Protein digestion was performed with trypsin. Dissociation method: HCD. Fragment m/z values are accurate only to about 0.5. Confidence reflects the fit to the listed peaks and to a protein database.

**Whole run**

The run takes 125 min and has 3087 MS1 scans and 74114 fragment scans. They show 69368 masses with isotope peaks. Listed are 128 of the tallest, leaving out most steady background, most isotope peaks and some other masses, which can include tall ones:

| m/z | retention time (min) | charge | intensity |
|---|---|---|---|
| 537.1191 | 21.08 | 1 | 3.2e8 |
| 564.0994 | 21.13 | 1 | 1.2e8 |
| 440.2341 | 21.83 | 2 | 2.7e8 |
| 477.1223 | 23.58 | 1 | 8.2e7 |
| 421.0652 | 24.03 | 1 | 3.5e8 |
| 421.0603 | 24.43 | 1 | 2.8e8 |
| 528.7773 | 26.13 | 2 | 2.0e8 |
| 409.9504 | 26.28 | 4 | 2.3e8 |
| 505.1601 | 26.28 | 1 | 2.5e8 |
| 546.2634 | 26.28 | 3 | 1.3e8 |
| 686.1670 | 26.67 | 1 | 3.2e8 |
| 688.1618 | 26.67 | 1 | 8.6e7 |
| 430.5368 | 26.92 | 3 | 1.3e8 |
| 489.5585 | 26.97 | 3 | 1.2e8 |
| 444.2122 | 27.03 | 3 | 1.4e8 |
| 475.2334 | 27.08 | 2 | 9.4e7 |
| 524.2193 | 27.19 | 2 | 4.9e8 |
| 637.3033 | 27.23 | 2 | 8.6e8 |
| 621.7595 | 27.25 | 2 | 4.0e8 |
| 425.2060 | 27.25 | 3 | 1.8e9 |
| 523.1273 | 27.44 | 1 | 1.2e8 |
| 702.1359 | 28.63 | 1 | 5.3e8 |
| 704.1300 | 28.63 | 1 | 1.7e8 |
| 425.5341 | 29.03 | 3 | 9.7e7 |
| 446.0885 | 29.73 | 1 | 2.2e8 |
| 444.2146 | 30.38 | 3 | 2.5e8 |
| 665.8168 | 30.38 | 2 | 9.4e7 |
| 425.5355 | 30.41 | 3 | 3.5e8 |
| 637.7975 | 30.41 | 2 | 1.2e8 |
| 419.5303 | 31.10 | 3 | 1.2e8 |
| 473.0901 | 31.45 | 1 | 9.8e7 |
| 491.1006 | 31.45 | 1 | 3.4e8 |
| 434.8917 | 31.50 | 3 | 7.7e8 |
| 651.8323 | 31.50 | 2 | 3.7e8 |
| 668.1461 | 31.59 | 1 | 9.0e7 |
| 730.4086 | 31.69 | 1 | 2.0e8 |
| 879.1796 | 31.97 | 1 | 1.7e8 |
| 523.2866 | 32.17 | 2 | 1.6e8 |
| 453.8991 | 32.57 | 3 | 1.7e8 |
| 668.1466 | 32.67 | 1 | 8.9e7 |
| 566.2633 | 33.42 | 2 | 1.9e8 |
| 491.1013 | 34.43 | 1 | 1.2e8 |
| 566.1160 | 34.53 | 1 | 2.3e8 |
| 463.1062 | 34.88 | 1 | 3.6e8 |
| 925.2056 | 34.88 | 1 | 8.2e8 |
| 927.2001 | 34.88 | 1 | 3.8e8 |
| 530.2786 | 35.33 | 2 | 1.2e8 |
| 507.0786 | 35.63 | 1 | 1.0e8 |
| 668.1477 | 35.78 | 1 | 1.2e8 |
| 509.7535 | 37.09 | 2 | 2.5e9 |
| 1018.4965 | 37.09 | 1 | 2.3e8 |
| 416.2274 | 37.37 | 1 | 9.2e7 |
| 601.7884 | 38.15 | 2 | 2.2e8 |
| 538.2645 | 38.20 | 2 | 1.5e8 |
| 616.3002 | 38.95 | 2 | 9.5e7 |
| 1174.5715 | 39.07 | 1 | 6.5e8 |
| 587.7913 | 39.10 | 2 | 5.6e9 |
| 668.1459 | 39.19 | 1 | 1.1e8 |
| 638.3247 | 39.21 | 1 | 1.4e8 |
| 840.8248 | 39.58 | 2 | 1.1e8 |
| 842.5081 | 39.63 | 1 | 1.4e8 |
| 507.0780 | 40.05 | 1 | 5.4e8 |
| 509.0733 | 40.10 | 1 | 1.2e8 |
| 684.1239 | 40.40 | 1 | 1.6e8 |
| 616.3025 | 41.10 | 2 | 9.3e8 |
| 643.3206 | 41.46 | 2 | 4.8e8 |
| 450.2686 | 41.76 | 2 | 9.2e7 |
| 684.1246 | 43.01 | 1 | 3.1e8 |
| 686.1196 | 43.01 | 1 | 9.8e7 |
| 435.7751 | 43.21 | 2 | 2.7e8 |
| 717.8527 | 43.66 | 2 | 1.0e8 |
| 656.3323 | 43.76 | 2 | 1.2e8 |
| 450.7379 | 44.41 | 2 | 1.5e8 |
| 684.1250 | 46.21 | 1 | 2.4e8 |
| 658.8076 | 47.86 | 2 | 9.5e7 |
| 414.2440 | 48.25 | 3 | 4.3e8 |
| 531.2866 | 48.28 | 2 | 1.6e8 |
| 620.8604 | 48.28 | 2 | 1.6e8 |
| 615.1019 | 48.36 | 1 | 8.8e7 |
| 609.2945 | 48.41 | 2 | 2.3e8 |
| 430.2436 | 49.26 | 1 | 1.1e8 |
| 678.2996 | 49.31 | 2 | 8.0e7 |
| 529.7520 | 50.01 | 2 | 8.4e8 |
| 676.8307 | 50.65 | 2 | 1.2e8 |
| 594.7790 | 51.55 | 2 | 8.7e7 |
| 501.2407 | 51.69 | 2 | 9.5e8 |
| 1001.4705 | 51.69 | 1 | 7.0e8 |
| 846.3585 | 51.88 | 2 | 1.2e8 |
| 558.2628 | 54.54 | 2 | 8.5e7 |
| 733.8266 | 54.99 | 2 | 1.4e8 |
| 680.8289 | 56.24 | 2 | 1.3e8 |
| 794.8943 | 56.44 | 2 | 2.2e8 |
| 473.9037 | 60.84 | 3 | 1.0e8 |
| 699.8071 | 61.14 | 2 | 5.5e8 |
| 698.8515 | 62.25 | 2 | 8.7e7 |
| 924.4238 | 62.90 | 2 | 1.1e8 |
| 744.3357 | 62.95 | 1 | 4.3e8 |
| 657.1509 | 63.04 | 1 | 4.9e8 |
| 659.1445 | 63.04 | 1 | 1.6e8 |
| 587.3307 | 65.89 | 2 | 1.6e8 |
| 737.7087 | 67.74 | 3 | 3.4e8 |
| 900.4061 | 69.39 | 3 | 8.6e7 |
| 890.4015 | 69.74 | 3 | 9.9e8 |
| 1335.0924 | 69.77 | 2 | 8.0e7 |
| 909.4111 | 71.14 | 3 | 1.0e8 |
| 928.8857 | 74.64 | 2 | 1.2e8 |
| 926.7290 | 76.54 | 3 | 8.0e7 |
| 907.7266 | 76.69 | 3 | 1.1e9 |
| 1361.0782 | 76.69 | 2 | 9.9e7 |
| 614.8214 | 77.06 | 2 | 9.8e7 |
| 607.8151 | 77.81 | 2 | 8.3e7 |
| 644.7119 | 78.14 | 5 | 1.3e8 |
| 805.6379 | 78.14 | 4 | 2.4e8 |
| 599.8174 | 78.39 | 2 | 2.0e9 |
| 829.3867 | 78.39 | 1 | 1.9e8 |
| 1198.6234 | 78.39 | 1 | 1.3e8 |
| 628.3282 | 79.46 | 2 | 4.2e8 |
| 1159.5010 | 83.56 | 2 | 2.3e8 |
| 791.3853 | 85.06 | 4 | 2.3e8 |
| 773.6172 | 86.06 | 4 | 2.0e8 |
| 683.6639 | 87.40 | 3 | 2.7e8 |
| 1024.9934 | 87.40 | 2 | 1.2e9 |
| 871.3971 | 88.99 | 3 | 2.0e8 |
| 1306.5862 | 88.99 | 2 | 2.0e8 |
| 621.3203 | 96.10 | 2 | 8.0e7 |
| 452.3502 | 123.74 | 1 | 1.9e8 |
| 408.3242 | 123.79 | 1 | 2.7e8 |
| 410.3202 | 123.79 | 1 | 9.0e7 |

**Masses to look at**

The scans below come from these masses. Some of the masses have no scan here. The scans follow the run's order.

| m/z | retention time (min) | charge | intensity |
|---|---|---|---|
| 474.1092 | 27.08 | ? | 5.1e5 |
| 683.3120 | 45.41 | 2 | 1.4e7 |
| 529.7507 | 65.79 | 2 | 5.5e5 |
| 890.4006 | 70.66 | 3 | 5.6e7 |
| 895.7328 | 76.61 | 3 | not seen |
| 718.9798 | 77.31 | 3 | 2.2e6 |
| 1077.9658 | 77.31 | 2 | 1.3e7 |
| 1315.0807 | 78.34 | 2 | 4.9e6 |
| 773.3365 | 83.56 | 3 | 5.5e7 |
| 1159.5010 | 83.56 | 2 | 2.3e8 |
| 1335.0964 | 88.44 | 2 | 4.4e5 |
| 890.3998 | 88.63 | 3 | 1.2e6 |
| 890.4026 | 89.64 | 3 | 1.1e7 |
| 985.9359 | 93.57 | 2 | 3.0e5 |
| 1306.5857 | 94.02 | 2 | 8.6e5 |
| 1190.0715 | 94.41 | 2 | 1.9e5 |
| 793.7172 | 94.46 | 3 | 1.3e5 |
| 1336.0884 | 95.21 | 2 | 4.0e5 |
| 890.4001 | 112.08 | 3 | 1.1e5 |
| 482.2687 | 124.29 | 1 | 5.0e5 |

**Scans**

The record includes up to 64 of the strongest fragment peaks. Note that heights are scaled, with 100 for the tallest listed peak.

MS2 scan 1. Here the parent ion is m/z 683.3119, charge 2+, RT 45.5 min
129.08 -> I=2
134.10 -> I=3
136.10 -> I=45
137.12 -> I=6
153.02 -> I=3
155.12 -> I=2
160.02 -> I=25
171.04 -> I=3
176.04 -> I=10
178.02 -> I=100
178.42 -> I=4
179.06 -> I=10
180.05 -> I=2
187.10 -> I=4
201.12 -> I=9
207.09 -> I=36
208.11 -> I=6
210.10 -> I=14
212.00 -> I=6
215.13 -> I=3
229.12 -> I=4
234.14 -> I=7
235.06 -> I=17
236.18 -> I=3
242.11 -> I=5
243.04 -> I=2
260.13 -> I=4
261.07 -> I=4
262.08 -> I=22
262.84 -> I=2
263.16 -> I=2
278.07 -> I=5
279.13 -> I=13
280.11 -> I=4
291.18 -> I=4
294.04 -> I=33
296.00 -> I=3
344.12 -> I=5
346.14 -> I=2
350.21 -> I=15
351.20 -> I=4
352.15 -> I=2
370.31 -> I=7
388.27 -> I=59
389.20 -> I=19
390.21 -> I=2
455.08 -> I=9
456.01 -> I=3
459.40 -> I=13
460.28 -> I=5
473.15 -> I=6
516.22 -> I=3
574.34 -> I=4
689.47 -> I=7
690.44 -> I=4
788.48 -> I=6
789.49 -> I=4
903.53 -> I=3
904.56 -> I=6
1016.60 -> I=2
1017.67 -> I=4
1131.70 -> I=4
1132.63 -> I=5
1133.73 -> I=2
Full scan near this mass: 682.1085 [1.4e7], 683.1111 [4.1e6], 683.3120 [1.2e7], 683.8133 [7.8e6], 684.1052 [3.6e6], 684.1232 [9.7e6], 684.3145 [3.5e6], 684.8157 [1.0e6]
Assignments:
129.08 y1-18
136.10 imm Y
207.09 a2
234.14 y2
235.06 b2
291.18 y3
350.21 b3
351.20 b3+i
370.31 y4-18
388.27 y4
389.20 y4+i
459.40 y5
460.28 y5+i
574.34 y6
689.47 y7
690.44 y7+i
788.48 y8
789.49 y8+i
903.53 y9
1016.60 y10
1131.70 y11
1132.63 b11
1133.73 b11+i
Peptide matches:
  AYDLDVDDAPGSK (confidence 99%)

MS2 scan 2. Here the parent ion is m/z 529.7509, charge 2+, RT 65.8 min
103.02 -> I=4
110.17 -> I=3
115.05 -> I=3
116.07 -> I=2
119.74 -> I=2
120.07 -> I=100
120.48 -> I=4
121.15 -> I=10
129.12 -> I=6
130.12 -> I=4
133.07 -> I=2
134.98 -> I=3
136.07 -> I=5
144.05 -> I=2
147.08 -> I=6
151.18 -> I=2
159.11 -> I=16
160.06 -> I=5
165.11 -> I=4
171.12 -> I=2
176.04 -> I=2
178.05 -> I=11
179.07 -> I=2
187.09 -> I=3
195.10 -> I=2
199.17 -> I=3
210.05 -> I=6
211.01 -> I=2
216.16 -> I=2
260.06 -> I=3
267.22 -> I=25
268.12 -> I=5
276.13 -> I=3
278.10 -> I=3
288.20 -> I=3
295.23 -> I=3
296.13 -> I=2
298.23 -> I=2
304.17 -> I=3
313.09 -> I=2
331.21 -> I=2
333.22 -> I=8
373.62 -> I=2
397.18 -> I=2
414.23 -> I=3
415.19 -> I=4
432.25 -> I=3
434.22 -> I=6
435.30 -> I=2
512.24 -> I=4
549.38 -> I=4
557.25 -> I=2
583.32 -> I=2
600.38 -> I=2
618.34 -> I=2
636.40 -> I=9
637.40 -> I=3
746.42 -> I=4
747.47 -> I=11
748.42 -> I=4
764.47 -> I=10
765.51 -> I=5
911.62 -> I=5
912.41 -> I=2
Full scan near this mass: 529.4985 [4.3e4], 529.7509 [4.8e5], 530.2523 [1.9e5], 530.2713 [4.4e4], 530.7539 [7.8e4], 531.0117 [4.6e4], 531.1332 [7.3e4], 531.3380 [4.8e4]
Assignments:
129.12 y1-18
147.08 y1
159.11 imm W
267.22 a2
295.23 b2
333.22 y2
434.22 y3
435.30 y3+i
549.38 y4
636.40 y5
637.40 y5+i
746.42 y6-18
747.47 y6-17
748.42 y6-17+i
764.47 y6
765.51 y6+i
911.62 y7
Peptide matches:
  FFQSDTWK (confidence 99%)

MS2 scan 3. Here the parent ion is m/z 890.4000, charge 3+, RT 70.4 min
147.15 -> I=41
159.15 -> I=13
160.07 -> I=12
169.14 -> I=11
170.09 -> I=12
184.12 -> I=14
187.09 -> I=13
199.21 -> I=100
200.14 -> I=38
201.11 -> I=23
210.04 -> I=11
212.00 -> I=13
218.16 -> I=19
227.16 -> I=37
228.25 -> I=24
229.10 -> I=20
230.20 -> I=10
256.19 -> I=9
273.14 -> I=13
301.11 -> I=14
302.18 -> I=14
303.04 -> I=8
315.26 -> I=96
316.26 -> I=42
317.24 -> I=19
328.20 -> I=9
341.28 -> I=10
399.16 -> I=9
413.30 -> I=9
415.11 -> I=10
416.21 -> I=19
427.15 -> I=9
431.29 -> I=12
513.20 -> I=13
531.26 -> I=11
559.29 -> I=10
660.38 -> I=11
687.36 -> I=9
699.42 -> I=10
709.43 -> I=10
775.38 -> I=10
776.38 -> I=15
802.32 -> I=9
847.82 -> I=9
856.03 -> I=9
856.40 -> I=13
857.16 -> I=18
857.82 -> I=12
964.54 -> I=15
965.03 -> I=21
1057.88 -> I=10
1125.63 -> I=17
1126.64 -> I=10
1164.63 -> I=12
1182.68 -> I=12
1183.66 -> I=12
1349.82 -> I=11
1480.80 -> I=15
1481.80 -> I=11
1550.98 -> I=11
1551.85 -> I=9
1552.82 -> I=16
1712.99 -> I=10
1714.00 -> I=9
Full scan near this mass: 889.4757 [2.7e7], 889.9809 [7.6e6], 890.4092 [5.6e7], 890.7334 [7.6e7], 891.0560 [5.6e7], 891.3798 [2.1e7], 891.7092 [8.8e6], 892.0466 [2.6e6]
Assignments:
147.15 y1
159.15 imm W
199.21 a2
218.16 y2
227.16 b2
315.26 y3
341.28 b3
413.30 y4-17
559.29 y5
660.38 y6
775.38 y7
1183.66 b10-18
Peptide matches:
  LLNNWDVC(cam)ADM(cam)VGTFTDTEDPAK (confidence 20%)
  LLNNWD(cam)VC(cam)ADMVGTFTDTEDPAK (confidence 10%)
  LLNNWDVC(cam)AD(cam)MVGTFTDTEDPAK (confidence 5%)

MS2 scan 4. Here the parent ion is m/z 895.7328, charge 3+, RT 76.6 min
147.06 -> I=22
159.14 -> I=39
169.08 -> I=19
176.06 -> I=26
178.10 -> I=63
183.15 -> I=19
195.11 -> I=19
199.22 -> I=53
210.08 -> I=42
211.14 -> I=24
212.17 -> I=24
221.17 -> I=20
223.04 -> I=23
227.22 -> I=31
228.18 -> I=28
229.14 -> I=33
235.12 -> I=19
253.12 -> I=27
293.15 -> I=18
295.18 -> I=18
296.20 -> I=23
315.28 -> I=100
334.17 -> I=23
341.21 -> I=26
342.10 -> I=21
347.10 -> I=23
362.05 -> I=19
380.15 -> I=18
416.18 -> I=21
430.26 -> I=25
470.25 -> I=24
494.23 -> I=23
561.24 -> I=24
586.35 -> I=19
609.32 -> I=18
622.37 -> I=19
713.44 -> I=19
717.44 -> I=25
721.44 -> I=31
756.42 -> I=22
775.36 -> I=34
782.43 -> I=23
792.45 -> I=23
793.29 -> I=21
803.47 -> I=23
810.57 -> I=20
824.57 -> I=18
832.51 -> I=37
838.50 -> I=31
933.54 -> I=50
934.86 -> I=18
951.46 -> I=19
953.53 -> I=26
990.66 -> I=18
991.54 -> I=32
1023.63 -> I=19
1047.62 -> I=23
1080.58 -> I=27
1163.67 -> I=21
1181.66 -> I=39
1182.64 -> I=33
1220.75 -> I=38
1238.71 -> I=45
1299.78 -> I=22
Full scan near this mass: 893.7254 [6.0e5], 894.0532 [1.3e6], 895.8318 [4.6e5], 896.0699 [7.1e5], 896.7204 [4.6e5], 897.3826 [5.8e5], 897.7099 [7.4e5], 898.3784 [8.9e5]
Assignments:
147.06 y1
159.14 imm W
199.22 a2
227.22 b2
315.28 y3
341.21 b3
430.26 y4
717.44 y6
756.42 b6
803.47 b14^2
832.51 y7
838.50 b7-17
933.54 y8
1080.58 y9
1181.66 y10
1182.64 y10+i
1238.71 y11
Peptide matches:
  LLNNWDVC(cam)ADM(ox)VGTFTDTE(cam)DPAK (confidence 60%)
  LLNNWDVC(cam)ADM(ox)VGTFTDTED(cam)PAK (confidence 5%)

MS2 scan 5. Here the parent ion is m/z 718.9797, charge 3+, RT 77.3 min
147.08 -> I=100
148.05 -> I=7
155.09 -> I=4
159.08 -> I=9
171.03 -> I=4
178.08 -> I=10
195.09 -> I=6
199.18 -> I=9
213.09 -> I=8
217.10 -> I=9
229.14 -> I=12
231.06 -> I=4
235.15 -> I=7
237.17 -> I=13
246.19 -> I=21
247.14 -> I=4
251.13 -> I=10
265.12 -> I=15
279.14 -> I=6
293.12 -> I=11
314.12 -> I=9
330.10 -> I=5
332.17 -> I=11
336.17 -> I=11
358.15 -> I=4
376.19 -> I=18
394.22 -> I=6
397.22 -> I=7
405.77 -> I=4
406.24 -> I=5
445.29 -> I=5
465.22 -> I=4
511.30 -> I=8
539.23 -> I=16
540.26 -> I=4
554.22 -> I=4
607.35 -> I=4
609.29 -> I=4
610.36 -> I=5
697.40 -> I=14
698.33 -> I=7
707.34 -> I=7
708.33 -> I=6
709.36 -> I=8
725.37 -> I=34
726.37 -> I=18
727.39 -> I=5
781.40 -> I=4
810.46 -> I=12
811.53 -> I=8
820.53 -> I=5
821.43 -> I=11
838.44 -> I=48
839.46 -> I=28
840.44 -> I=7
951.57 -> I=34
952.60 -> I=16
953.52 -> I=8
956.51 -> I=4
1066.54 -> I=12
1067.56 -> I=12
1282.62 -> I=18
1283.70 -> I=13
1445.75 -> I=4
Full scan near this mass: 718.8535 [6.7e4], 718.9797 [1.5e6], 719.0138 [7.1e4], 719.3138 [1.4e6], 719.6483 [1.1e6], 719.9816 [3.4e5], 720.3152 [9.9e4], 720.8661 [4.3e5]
Assignments:
147.08 y1
155.09 b2-17
159.08 imm W
229.14 y2-17
246.19 y2
511.30 a5
539.23 b5
540.26 b5+i
697.40 a6
707.34 b6-18
725.37 b6
726.37 b6+i
810.46 a7
821.43 b7-17
838.44 b7 or b14^2
951.57 b8
952.60 b8+i
1066.54 b9
1282.62 b11
1283.70 b11+i
1445.75 b12
Peptide matches:
  GNDDHWIIDTDYETYAVQ (confidence 99%)

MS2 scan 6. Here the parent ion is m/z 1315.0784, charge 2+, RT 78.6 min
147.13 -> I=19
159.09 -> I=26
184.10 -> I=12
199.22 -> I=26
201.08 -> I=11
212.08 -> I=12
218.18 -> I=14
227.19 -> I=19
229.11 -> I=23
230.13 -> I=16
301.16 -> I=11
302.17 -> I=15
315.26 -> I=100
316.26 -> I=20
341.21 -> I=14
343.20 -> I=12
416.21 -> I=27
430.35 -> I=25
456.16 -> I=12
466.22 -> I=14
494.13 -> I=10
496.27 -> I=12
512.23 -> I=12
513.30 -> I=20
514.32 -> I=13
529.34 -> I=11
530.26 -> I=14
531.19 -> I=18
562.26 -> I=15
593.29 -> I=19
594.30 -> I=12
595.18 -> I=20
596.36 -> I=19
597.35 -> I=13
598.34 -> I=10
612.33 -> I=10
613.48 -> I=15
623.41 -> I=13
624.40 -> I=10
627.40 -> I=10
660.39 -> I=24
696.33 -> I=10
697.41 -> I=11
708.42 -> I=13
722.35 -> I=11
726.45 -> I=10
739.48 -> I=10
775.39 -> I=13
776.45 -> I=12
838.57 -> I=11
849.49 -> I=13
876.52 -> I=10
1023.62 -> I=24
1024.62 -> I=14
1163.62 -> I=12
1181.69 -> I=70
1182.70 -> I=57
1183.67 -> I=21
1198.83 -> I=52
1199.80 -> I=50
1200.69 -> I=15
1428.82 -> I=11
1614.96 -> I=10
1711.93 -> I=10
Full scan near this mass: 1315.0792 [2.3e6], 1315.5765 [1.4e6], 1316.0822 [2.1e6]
Assignments:
147.13 y1
159.09 imm W
199.22 a2
218.18 y2
227.19 b2
315.26 y3
341.21 b3
430.35 y4
456.16 b4
660.39 y6
739.48 b6-18
775.39 y7
838.57 b7-18
876.52 y8
1023.62 y9
1024.62 y9+i
1163.62 y11-18
1181.69 y11
1182.70 y11+i
Peptide matches:
  LLNN(deam)WDVC(cam)ADM(ox)VGTFTDTEDPAK (confidence 85%)
  LLN(deam)NWDVC(cam)ADM(ox)VGTFTDTEDPAK (confidence 5%)

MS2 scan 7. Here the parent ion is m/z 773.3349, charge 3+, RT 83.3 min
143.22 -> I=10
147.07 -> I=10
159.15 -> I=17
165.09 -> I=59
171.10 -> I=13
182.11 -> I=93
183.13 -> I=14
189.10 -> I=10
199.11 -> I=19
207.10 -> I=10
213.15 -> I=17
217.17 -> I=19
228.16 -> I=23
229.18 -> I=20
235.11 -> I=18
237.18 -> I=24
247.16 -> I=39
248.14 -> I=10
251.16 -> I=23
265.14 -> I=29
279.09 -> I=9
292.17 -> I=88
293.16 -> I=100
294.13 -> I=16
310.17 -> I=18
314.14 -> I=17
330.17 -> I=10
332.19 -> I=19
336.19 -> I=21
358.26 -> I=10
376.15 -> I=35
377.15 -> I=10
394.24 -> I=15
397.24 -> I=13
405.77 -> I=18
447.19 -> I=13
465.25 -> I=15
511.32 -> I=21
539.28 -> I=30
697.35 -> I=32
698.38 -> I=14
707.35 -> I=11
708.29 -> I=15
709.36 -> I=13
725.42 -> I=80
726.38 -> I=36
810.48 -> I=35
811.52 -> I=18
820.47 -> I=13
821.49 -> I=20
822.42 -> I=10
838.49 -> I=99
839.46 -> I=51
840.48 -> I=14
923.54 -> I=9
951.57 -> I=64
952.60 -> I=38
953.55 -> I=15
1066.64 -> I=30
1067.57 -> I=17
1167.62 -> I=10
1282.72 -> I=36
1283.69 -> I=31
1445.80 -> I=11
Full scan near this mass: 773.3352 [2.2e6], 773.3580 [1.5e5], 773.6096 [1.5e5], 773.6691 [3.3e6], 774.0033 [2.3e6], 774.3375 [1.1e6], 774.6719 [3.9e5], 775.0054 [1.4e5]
Compared with scan 5, this peptide measures about 163.07 Da heavier. Shared peaks include scan 5's b5, b6, b8, b9, b11 and b12. Shifted by that mass: that scan's y1 to 310.17 (y2 here).
Assignments:
159.15 imm W
182.11 y1
292.17 y2-18
310.17 y2
511.32 a5
539.28 b5
697.35 a6
707.35 b6-18
708.29 b6-17
725.42 b6
726.38 b6+i
810.48 a7
820.47 b7-18
821.49 b7-17
822.42 b7-17+i
838.49 b7 or b14^2
923.54 a8
951.57 b8
952.60 b8+i
1066.64 b9
1067.57 b9+i
1167.62 b10
1282.72 b11
1283.69 b11+i
1445.80 b12
Peptide matches:
  GNDDHWIIDTDYETYAVQY (confidence 99%)

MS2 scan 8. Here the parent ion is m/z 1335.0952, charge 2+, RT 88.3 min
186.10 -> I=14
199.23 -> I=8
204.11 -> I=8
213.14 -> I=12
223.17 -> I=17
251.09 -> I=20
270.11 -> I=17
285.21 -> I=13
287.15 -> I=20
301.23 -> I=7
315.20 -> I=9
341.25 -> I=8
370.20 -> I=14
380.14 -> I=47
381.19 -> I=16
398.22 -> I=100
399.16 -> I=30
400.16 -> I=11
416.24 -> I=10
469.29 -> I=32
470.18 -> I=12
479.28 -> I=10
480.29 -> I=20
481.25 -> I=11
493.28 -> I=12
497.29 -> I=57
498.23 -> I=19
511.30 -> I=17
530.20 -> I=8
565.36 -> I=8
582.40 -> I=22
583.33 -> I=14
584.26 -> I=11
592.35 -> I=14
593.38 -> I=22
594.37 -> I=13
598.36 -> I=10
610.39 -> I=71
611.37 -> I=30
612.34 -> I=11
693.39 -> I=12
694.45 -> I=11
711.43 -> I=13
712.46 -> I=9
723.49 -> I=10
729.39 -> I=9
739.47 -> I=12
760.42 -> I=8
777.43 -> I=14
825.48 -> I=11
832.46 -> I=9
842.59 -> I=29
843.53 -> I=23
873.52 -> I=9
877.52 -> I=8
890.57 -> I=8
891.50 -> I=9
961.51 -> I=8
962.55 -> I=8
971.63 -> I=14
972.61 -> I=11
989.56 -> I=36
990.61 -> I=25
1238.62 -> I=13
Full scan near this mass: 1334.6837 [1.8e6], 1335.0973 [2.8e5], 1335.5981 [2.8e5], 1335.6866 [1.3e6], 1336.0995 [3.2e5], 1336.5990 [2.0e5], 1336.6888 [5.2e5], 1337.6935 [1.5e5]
Assignments: none made
Peptide matches: unidentified

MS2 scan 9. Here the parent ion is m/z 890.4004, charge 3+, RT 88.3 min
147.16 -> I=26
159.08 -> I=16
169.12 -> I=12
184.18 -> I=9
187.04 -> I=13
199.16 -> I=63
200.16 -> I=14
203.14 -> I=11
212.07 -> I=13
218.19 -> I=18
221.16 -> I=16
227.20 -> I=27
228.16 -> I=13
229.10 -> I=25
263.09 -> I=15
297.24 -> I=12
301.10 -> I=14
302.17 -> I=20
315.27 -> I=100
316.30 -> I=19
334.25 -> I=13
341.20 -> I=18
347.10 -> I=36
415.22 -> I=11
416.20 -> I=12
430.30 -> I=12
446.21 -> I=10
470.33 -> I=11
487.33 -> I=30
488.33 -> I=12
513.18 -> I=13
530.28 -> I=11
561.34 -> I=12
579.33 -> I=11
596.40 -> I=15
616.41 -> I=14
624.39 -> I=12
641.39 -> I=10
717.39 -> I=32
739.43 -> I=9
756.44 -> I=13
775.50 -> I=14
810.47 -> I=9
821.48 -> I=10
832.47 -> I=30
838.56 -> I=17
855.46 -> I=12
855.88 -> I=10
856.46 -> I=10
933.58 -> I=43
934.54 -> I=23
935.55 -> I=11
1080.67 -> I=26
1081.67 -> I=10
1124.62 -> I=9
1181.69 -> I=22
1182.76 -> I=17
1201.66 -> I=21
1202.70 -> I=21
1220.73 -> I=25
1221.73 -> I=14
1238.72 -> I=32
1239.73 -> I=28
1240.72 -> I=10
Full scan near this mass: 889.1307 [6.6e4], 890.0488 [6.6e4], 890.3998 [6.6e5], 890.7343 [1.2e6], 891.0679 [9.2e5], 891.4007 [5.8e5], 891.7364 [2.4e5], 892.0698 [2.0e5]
Relative to scan 6, this peptide measures about 40.04 Da heavier. Recurring here: that scan's b2, b3, y1, y2 and y3.
Assignments:
147.16 y1
159.08 imm W
199.16 a2
218.19 y2
227.20 b2
297.24 y3-18
315.27 y3
341.20 b3
470.33 y4-17
487.33 y4
488.33 y4+i
616.41 y5
624.39 b5-17
641.39 b5
717.39 y6
739.43 b6-17
756.44 b6
832.47 y7
855.46 b7
933.58 y8
934.54 y8+i
1080.67 y9
1081.67 y9+i
1181.69 y10
1182.76 y10+i
1201.66 b10
1238.72 y11
1239.73 y11+i
Peptide matches:
  LLNNWDVC(cam)ADMVGTFTDTED(cam)PAK (confidence 50%)
  LLNNWDVC(cam)ADMVGTFTDTE(cam)DPAK (confidence 25%)

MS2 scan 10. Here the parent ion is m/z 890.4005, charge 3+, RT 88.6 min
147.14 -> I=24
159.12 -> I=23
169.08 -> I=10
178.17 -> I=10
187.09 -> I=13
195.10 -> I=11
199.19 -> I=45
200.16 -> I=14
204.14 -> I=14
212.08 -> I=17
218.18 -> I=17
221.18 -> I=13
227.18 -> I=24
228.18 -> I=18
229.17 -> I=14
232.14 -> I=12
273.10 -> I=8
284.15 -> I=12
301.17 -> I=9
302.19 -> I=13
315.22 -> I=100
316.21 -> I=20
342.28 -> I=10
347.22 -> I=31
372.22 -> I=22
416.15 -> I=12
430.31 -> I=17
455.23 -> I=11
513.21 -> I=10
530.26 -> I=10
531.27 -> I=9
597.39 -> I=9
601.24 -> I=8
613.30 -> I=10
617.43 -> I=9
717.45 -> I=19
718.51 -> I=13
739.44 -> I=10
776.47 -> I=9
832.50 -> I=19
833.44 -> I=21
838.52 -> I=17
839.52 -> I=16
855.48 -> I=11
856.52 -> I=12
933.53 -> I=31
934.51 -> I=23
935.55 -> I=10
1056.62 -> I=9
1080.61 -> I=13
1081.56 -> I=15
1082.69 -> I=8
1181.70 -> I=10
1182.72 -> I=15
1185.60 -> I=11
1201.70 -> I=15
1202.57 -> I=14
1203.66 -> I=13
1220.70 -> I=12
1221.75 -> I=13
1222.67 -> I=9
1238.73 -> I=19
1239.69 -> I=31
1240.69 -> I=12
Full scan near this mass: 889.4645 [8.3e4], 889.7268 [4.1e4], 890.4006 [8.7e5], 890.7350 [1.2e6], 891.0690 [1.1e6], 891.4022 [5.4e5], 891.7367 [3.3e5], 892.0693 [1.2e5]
Relative to scan 6, the neutral mass is about 40.04 Da heavier. Shared peaks include that scan's b2, y1, y2, y3 and y4.
Assignments:
147.14 y1
159.12 imm W
199.19 a2
218.18 y2
227.18 b2
315.22 y3
430.31 y4
455.23 b4
717.45 y6
739.44 b6-17
832.50 y7
838.52 b7-17
855.48 b7
933.53 y8
934.51 y8+i
1080.61 y9
1181.70 y10
1201.70 b10
1202.57 b10+i
1238.73 y11
Peptide matches:
  LLNNWDVC(cam)ADMVGTFTDTE(cam)DPAK (confidence 65%)

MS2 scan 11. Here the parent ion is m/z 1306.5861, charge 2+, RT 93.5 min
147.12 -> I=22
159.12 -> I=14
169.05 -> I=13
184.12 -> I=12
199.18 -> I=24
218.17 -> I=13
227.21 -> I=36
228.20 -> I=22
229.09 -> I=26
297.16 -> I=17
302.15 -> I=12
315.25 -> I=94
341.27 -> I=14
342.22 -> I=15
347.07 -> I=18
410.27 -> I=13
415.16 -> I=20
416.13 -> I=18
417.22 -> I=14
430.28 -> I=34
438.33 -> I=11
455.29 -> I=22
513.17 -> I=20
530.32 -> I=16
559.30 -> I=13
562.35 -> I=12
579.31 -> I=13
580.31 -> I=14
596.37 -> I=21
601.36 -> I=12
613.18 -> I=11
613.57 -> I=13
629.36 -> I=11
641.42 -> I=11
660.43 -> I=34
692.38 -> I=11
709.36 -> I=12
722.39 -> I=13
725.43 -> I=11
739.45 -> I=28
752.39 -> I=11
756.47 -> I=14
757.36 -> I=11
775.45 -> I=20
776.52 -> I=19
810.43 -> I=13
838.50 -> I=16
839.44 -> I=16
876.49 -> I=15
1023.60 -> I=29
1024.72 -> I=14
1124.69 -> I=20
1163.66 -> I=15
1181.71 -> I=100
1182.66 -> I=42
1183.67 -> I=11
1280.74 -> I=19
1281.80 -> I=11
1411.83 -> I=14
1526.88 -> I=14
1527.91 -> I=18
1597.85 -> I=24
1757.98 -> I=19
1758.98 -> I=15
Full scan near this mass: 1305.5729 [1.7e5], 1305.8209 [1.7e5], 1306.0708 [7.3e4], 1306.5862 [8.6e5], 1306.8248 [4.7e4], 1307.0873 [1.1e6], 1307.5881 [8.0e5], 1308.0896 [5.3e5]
Against scan 6, the neutral mass is about 16.98 Da lighter. Shared peaks include scan 6's y2, y3, y4, y6, y7, y8, y9 and y11.
Assignments:
147.12 y1
159.12 imm W
199.18 a2
218.17 y2
227.21 b2
297.16 y3-18
315.25 y3
341.27 b3
430.28 y4
438.33 b4-17
455.29 b4
559.30 y5
613.57 a5
641.42 b5
660.43 y6
739.45 b6-17
756.47 b6
775.45 y7
838.50 b7-17
876.49 y8
1023.60 y9
1024.72 y9+i
1124.69 y10
1163.66 y11-18
1181.71 y11
1182.66 y11+i
1280.74 y12
1281.80 y12+i
1411.83 y13
1526.88 y14
1597.85 y15
1757.98 y16
1758.98 y16+i
Peptide matches:
  LLNNWDVC(cam)ADMVGTFTDTEDPAK (confidence 99%)

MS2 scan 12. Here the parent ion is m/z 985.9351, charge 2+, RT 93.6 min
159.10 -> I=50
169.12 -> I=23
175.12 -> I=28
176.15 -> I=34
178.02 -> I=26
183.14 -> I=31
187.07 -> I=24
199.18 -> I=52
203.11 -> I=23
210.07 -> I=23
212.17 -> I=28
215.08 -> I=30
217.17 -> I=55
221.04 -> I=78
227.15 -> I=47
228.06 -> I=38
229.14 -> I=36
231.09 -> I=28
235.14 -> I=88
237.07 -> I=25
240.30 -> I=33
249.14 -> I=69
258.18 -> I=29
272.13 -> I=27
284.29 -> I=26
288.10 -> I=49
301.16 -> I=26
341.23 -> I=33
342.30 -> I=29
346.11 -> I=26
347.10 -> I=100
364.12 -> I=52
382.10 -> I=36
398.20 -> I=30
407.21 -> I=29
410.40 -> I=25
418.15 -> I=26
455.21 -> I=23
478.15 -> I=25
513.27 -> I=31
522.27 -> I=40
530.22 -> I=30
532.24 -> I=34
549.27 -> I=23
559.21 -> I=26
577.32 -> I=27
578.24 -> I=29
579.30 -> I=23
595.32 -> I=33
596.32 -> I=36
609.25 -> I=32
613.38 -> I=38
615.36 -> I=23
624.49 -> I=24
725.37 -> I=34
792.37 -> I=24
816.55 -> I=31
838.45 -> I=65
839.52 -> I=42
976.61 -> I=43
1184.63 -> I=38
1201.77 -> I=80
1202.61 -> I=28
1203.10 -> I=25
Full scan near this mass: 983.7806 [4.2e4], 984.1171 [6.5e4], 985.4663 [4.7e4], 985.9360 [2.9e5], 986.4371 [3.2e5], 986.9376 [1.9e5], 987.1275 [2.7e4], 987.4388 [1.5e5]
Against scan 11, this peptide measures about 641.30 Da lighter. Recurring here: scan 11's b2, b3 and b4. Moved by the same mass: that scan's y8 to 235.14 (y2 here), y9 to 382.10 (y3 here).
Assignments:
159.10 imm W
199.18 a2
227.15 b2
235.14 y2
341.23 b3
382.10 y3
455.21 b4
624.49 b5-17
838.45 b7-17
839.52 b7-17+i
976.61 parent-18^2
Peptide matches:
  LLNNWDVC(cam)ADMVGTFTD (confidence 85%)

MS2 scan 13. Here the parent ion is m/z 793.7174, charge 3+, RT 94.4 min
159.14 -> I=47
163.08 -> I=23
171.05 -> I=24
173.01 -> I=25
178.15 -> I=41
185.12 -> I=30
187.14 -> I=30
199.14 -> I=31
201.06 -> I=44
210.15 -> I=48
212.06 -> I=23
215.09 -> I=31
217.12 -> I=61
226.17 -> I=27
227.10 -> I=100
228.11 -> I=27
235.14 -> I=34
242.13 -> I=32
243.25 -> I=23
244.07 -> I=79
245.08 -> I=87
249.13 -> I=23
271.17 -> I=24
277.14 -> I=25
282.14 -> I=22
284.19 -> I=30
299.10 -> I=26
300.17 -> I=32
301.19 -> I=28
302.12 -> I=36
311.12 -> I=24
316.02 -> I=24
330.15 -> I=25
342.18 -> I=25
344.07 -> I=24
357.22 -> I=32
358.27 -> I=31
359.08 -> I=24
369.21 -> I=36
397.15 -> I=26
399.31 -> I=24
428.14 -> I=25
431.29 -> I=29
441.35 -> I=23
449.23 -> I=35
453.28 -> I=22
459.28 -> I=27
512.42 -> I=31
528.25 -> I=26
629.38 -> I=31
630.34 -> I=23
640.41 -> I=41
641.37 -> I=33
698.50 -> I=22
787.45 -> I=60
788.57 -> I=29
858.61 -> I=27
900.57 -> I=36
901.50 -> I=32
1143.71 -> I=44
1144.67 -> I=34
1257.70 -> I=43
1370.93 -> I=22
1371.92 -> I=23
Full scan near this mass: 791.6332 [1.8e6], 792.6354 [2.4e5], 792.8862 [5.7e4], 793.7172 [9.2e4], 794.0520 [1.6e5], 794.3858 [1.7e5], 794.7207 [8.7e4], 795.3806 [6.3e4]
Assignments:
226.17 b2-18
453.28 b4-17
459.28 y4-17
629.38 b11^2
640.41 b6
787.45 b7
788.57 b7+i
900.57 b8
1143.71 b10
1144.67 b10+i
1257.70 b11
Peptide matches:
  KDPEGLFLQDNIVAEFSVDEN (confidence 90%)

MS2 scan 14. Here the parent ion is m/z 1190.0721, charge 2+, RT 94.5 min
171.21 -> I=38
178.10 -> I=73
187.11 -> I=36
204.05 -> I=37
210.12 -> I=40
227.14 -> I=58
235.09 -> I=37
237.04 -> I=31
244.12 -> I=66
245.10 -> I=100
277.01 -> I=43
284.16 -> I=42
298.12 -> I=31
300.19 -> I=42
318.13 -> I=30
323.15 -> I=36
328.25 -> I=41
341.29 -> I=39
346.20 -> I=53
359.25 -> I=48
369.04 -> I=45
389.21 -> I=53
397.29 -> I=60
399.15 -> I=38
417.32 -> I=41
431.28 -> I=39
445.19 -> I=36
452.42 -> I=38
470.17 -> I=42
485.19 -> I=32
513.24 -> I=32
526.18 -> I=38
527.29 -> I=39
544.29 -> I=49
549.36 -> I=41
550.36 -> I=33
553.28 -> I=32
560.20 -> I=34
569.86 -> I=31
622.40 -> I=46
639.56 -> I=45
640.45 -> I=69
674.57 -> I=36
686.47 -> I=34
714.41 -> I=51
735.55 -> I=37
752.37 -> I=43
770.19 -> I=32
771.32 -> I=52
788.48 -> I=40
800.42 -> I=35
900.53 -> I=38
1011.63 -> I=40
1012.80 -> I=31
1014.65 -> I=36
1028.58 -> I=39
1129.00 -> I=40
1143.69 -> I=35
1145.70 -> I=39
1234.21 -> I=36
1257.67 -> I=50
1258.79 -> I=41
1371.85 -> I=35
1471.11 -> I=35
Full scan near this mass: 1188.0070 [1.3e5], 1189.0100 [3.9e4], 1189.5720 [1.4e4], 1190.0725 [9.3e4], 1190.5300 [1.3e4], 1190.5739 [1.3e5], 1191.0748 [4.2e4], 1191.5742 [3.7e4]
Same neutral mass as scan 13, in a different charge state and at about the same time. Recurring here: scan 13's b6, b8, b10 and b11.
Assignments:
227.14 b2-17
244.12 b2
323.15 b3-18
341.29 b3
470.17 b4
527.29 b5
622.40 b6-18
640.45 b6
900.53 b8
1028.58 b9
1143.69 b10
1257.67 b11
1258.79 b11+i
Peptide matches:
  KDPEGLFLQDNIVAEFSVDEN (confidence 98%)

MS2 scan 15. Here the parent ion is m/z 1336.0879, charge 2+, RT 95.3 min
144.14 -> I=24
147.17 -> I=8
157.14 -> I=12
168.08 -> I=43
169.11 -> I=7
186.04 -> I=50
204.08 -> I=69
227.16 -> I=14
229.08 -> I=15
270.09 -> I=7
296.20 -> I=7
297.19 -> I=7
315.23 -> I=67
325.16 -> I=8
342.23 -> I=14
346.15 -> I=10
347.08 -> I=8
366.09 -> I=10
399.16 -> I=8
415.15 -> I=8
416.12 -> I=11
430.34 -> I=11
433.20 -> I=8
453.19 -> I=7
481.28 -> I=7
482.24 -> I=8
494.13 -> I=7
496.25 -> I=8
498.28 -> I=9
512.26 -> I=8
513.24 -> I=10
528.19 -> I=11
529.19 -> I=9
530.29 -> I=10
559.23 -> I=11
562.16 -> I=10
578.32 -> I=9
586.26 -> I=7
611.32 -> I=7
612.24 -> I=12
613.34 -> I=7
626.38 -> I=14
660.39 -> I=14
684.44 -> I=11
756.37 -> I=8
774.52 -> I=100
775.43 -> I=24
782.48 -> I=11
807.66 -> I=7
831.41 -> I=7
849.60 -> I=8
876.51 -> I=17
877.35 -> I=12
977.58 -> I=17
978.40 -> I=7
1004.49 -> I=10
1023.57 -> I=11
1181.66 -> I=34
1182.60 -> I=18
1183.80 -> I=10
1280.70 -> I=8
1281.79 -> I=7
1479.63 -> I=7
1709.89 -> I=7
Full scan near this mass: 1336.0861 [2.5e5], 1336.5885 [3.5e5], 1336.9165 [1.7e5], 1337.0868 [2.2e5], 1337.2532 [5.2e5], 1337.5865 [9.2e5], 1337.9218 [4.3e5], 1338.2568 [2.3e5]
Against scan 6, this peptide measures about 42.02 Da heavier. The peaks in common include that scan's y1, y3, y4, y6, y7, y8, y9 and y11. Moved by the same mass: that scan's b4 to 498.28.
Assignments:
147.17 y1
157.14 b1
315.23 y3
430.34 y4
481.28 b4-17
498.28 b4
559.23 y5
660.39 y6
684.44 b5
775.43 y7
782.48 b6-17
807.66 y15^2
876.51 y8
877.35 y8+i
1023.57 y9
1181.66 y11
1182.60 y11+i
1280.70 y12
1281.79 y12+i
Peptide matches:
  (carb)-LLNNWDVC(cam)ADM(ox)VGTFTDTEDPAK (confidence 65%)

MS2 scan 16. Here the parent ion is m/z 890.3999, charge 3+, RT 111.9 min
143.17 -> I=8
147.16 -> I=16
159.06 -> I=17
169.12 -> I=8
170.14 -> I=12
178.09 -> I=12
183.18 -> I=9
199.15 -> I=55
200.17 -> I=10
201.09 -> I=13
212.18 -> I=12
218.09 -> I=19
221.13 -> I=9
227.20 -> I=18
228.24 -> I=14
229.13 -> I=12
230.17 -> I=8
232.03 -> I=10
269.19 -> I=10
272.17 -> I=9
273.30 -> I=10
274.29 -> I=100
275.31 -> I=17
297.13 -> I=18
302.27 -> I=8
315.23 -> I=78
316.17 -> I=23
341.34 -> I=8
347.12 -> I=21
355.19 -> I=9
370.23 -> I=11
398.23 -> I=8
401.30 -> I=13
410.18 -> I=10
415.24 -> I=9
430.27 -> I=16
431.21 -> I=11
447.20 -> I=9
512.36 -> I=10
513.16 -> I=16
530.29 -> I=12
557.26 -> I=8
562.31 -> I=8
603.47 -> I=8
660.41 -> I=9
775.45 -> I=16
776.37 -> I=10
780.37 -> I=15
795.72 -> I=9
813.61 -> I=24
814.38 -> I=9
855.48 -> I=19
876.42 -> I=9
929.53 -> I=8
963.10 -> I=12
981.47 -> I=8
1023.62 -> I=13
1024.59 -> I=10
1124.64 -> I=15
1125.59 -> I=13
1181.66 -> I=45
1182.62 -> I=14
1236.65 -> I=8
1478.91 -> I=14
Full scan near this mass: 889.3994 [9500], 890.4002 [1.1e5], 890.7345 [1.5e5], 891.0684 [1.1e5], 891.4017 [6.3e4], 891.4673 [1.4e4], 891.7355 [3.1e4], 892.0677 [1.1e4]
Assignments:
143.17 a1
147.16 y1
159.06 imm W
218.09 y2
315.23 y3
398.23 b3
430.27 y4
512.36 b4
660.41 y6
775.45 y7
776.37 y7+i
813.61 b6
876.42 y8
1023.62 y9
1024.59 y9+i
1124.64 y10
1181.66 y11
1182.62 y11+i
Peptide matches:
  (cam)-LLNNWDVC(cam)ADMVGTFTDTEDPAK (confidence 45%)
  LLNNWDVC(cam)ADM(cam)VGTFTDTEDPAK (confidence 10%)
  LLNNWD(cam)VC(cam)ADMVGTFTDTEDPAK (confidence 10%)
  LLNNWDVC(cam)AD(cam)MVGTFTDTEDPAK (confidence 5%)

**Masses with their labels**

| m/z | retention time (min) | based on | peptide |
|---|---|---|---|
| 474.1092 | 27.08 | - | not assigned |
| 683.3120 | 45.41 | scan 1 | AYDLDVDDAPGSK |
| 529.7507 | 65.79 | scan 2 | FFQSDTWK |
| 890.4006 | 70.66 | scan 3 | LLNNWDVC(cam)ADM(cam)VGTFTDTEDPAK (only a guess) |
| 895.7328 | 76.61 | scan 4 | LLNNWDVC(cam)ADM(ox)VGTFTDTE(cam)DPAK (uncertain) |
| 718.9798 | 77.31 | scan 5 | GNDDHWIIDTDYETYAVQ |
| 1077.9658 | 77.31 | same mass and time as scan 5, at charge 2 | GNDDHWIIDTDYETYAVQ |
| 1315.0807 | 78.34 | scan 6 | LLNN(deam)WDVC(cam)ADM(ox)VGTFTDTEDPAK (site uncertain) |
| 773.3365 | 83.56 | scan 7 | GNDDHWIIDTDYETYAVQY |
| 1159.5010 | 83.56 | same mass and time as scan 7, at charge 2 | GNDDHWIIDTDYETYAVQY |
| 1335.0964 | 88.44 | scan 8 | not assigned |
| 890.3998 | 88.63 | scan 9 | LLNNWDVC(cam)ADMVGTFTDTED(cam)PAK (uncertain) |
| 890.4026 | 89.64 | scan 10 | LLNNWDVC(cam)ADMVGTFTDTE(cam)DPAK (uncertain) |
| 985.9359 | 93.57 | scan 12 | LLNNWDVC(cam)ADMVGTFTD |
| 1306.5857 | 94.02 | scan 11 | LLNNWDVC(cam)ADMVGTFTDTEDPAK |
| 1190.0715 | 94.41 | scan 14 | KDPEGLFLQDNIVAEFSVDEN |
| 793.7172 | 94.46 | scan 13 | KDPEGLFLQDNIVAEFSVDEN |
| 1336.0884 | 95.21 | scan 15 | (carb)-LLNNWDVC(cam)ADM(ox)VGTFTDTEDPAK (uncertain) |
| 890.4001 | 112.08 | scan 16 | (cam)-LLNNWDVC(cam)ADMVGTFTDTEDPAK (only a guess) |
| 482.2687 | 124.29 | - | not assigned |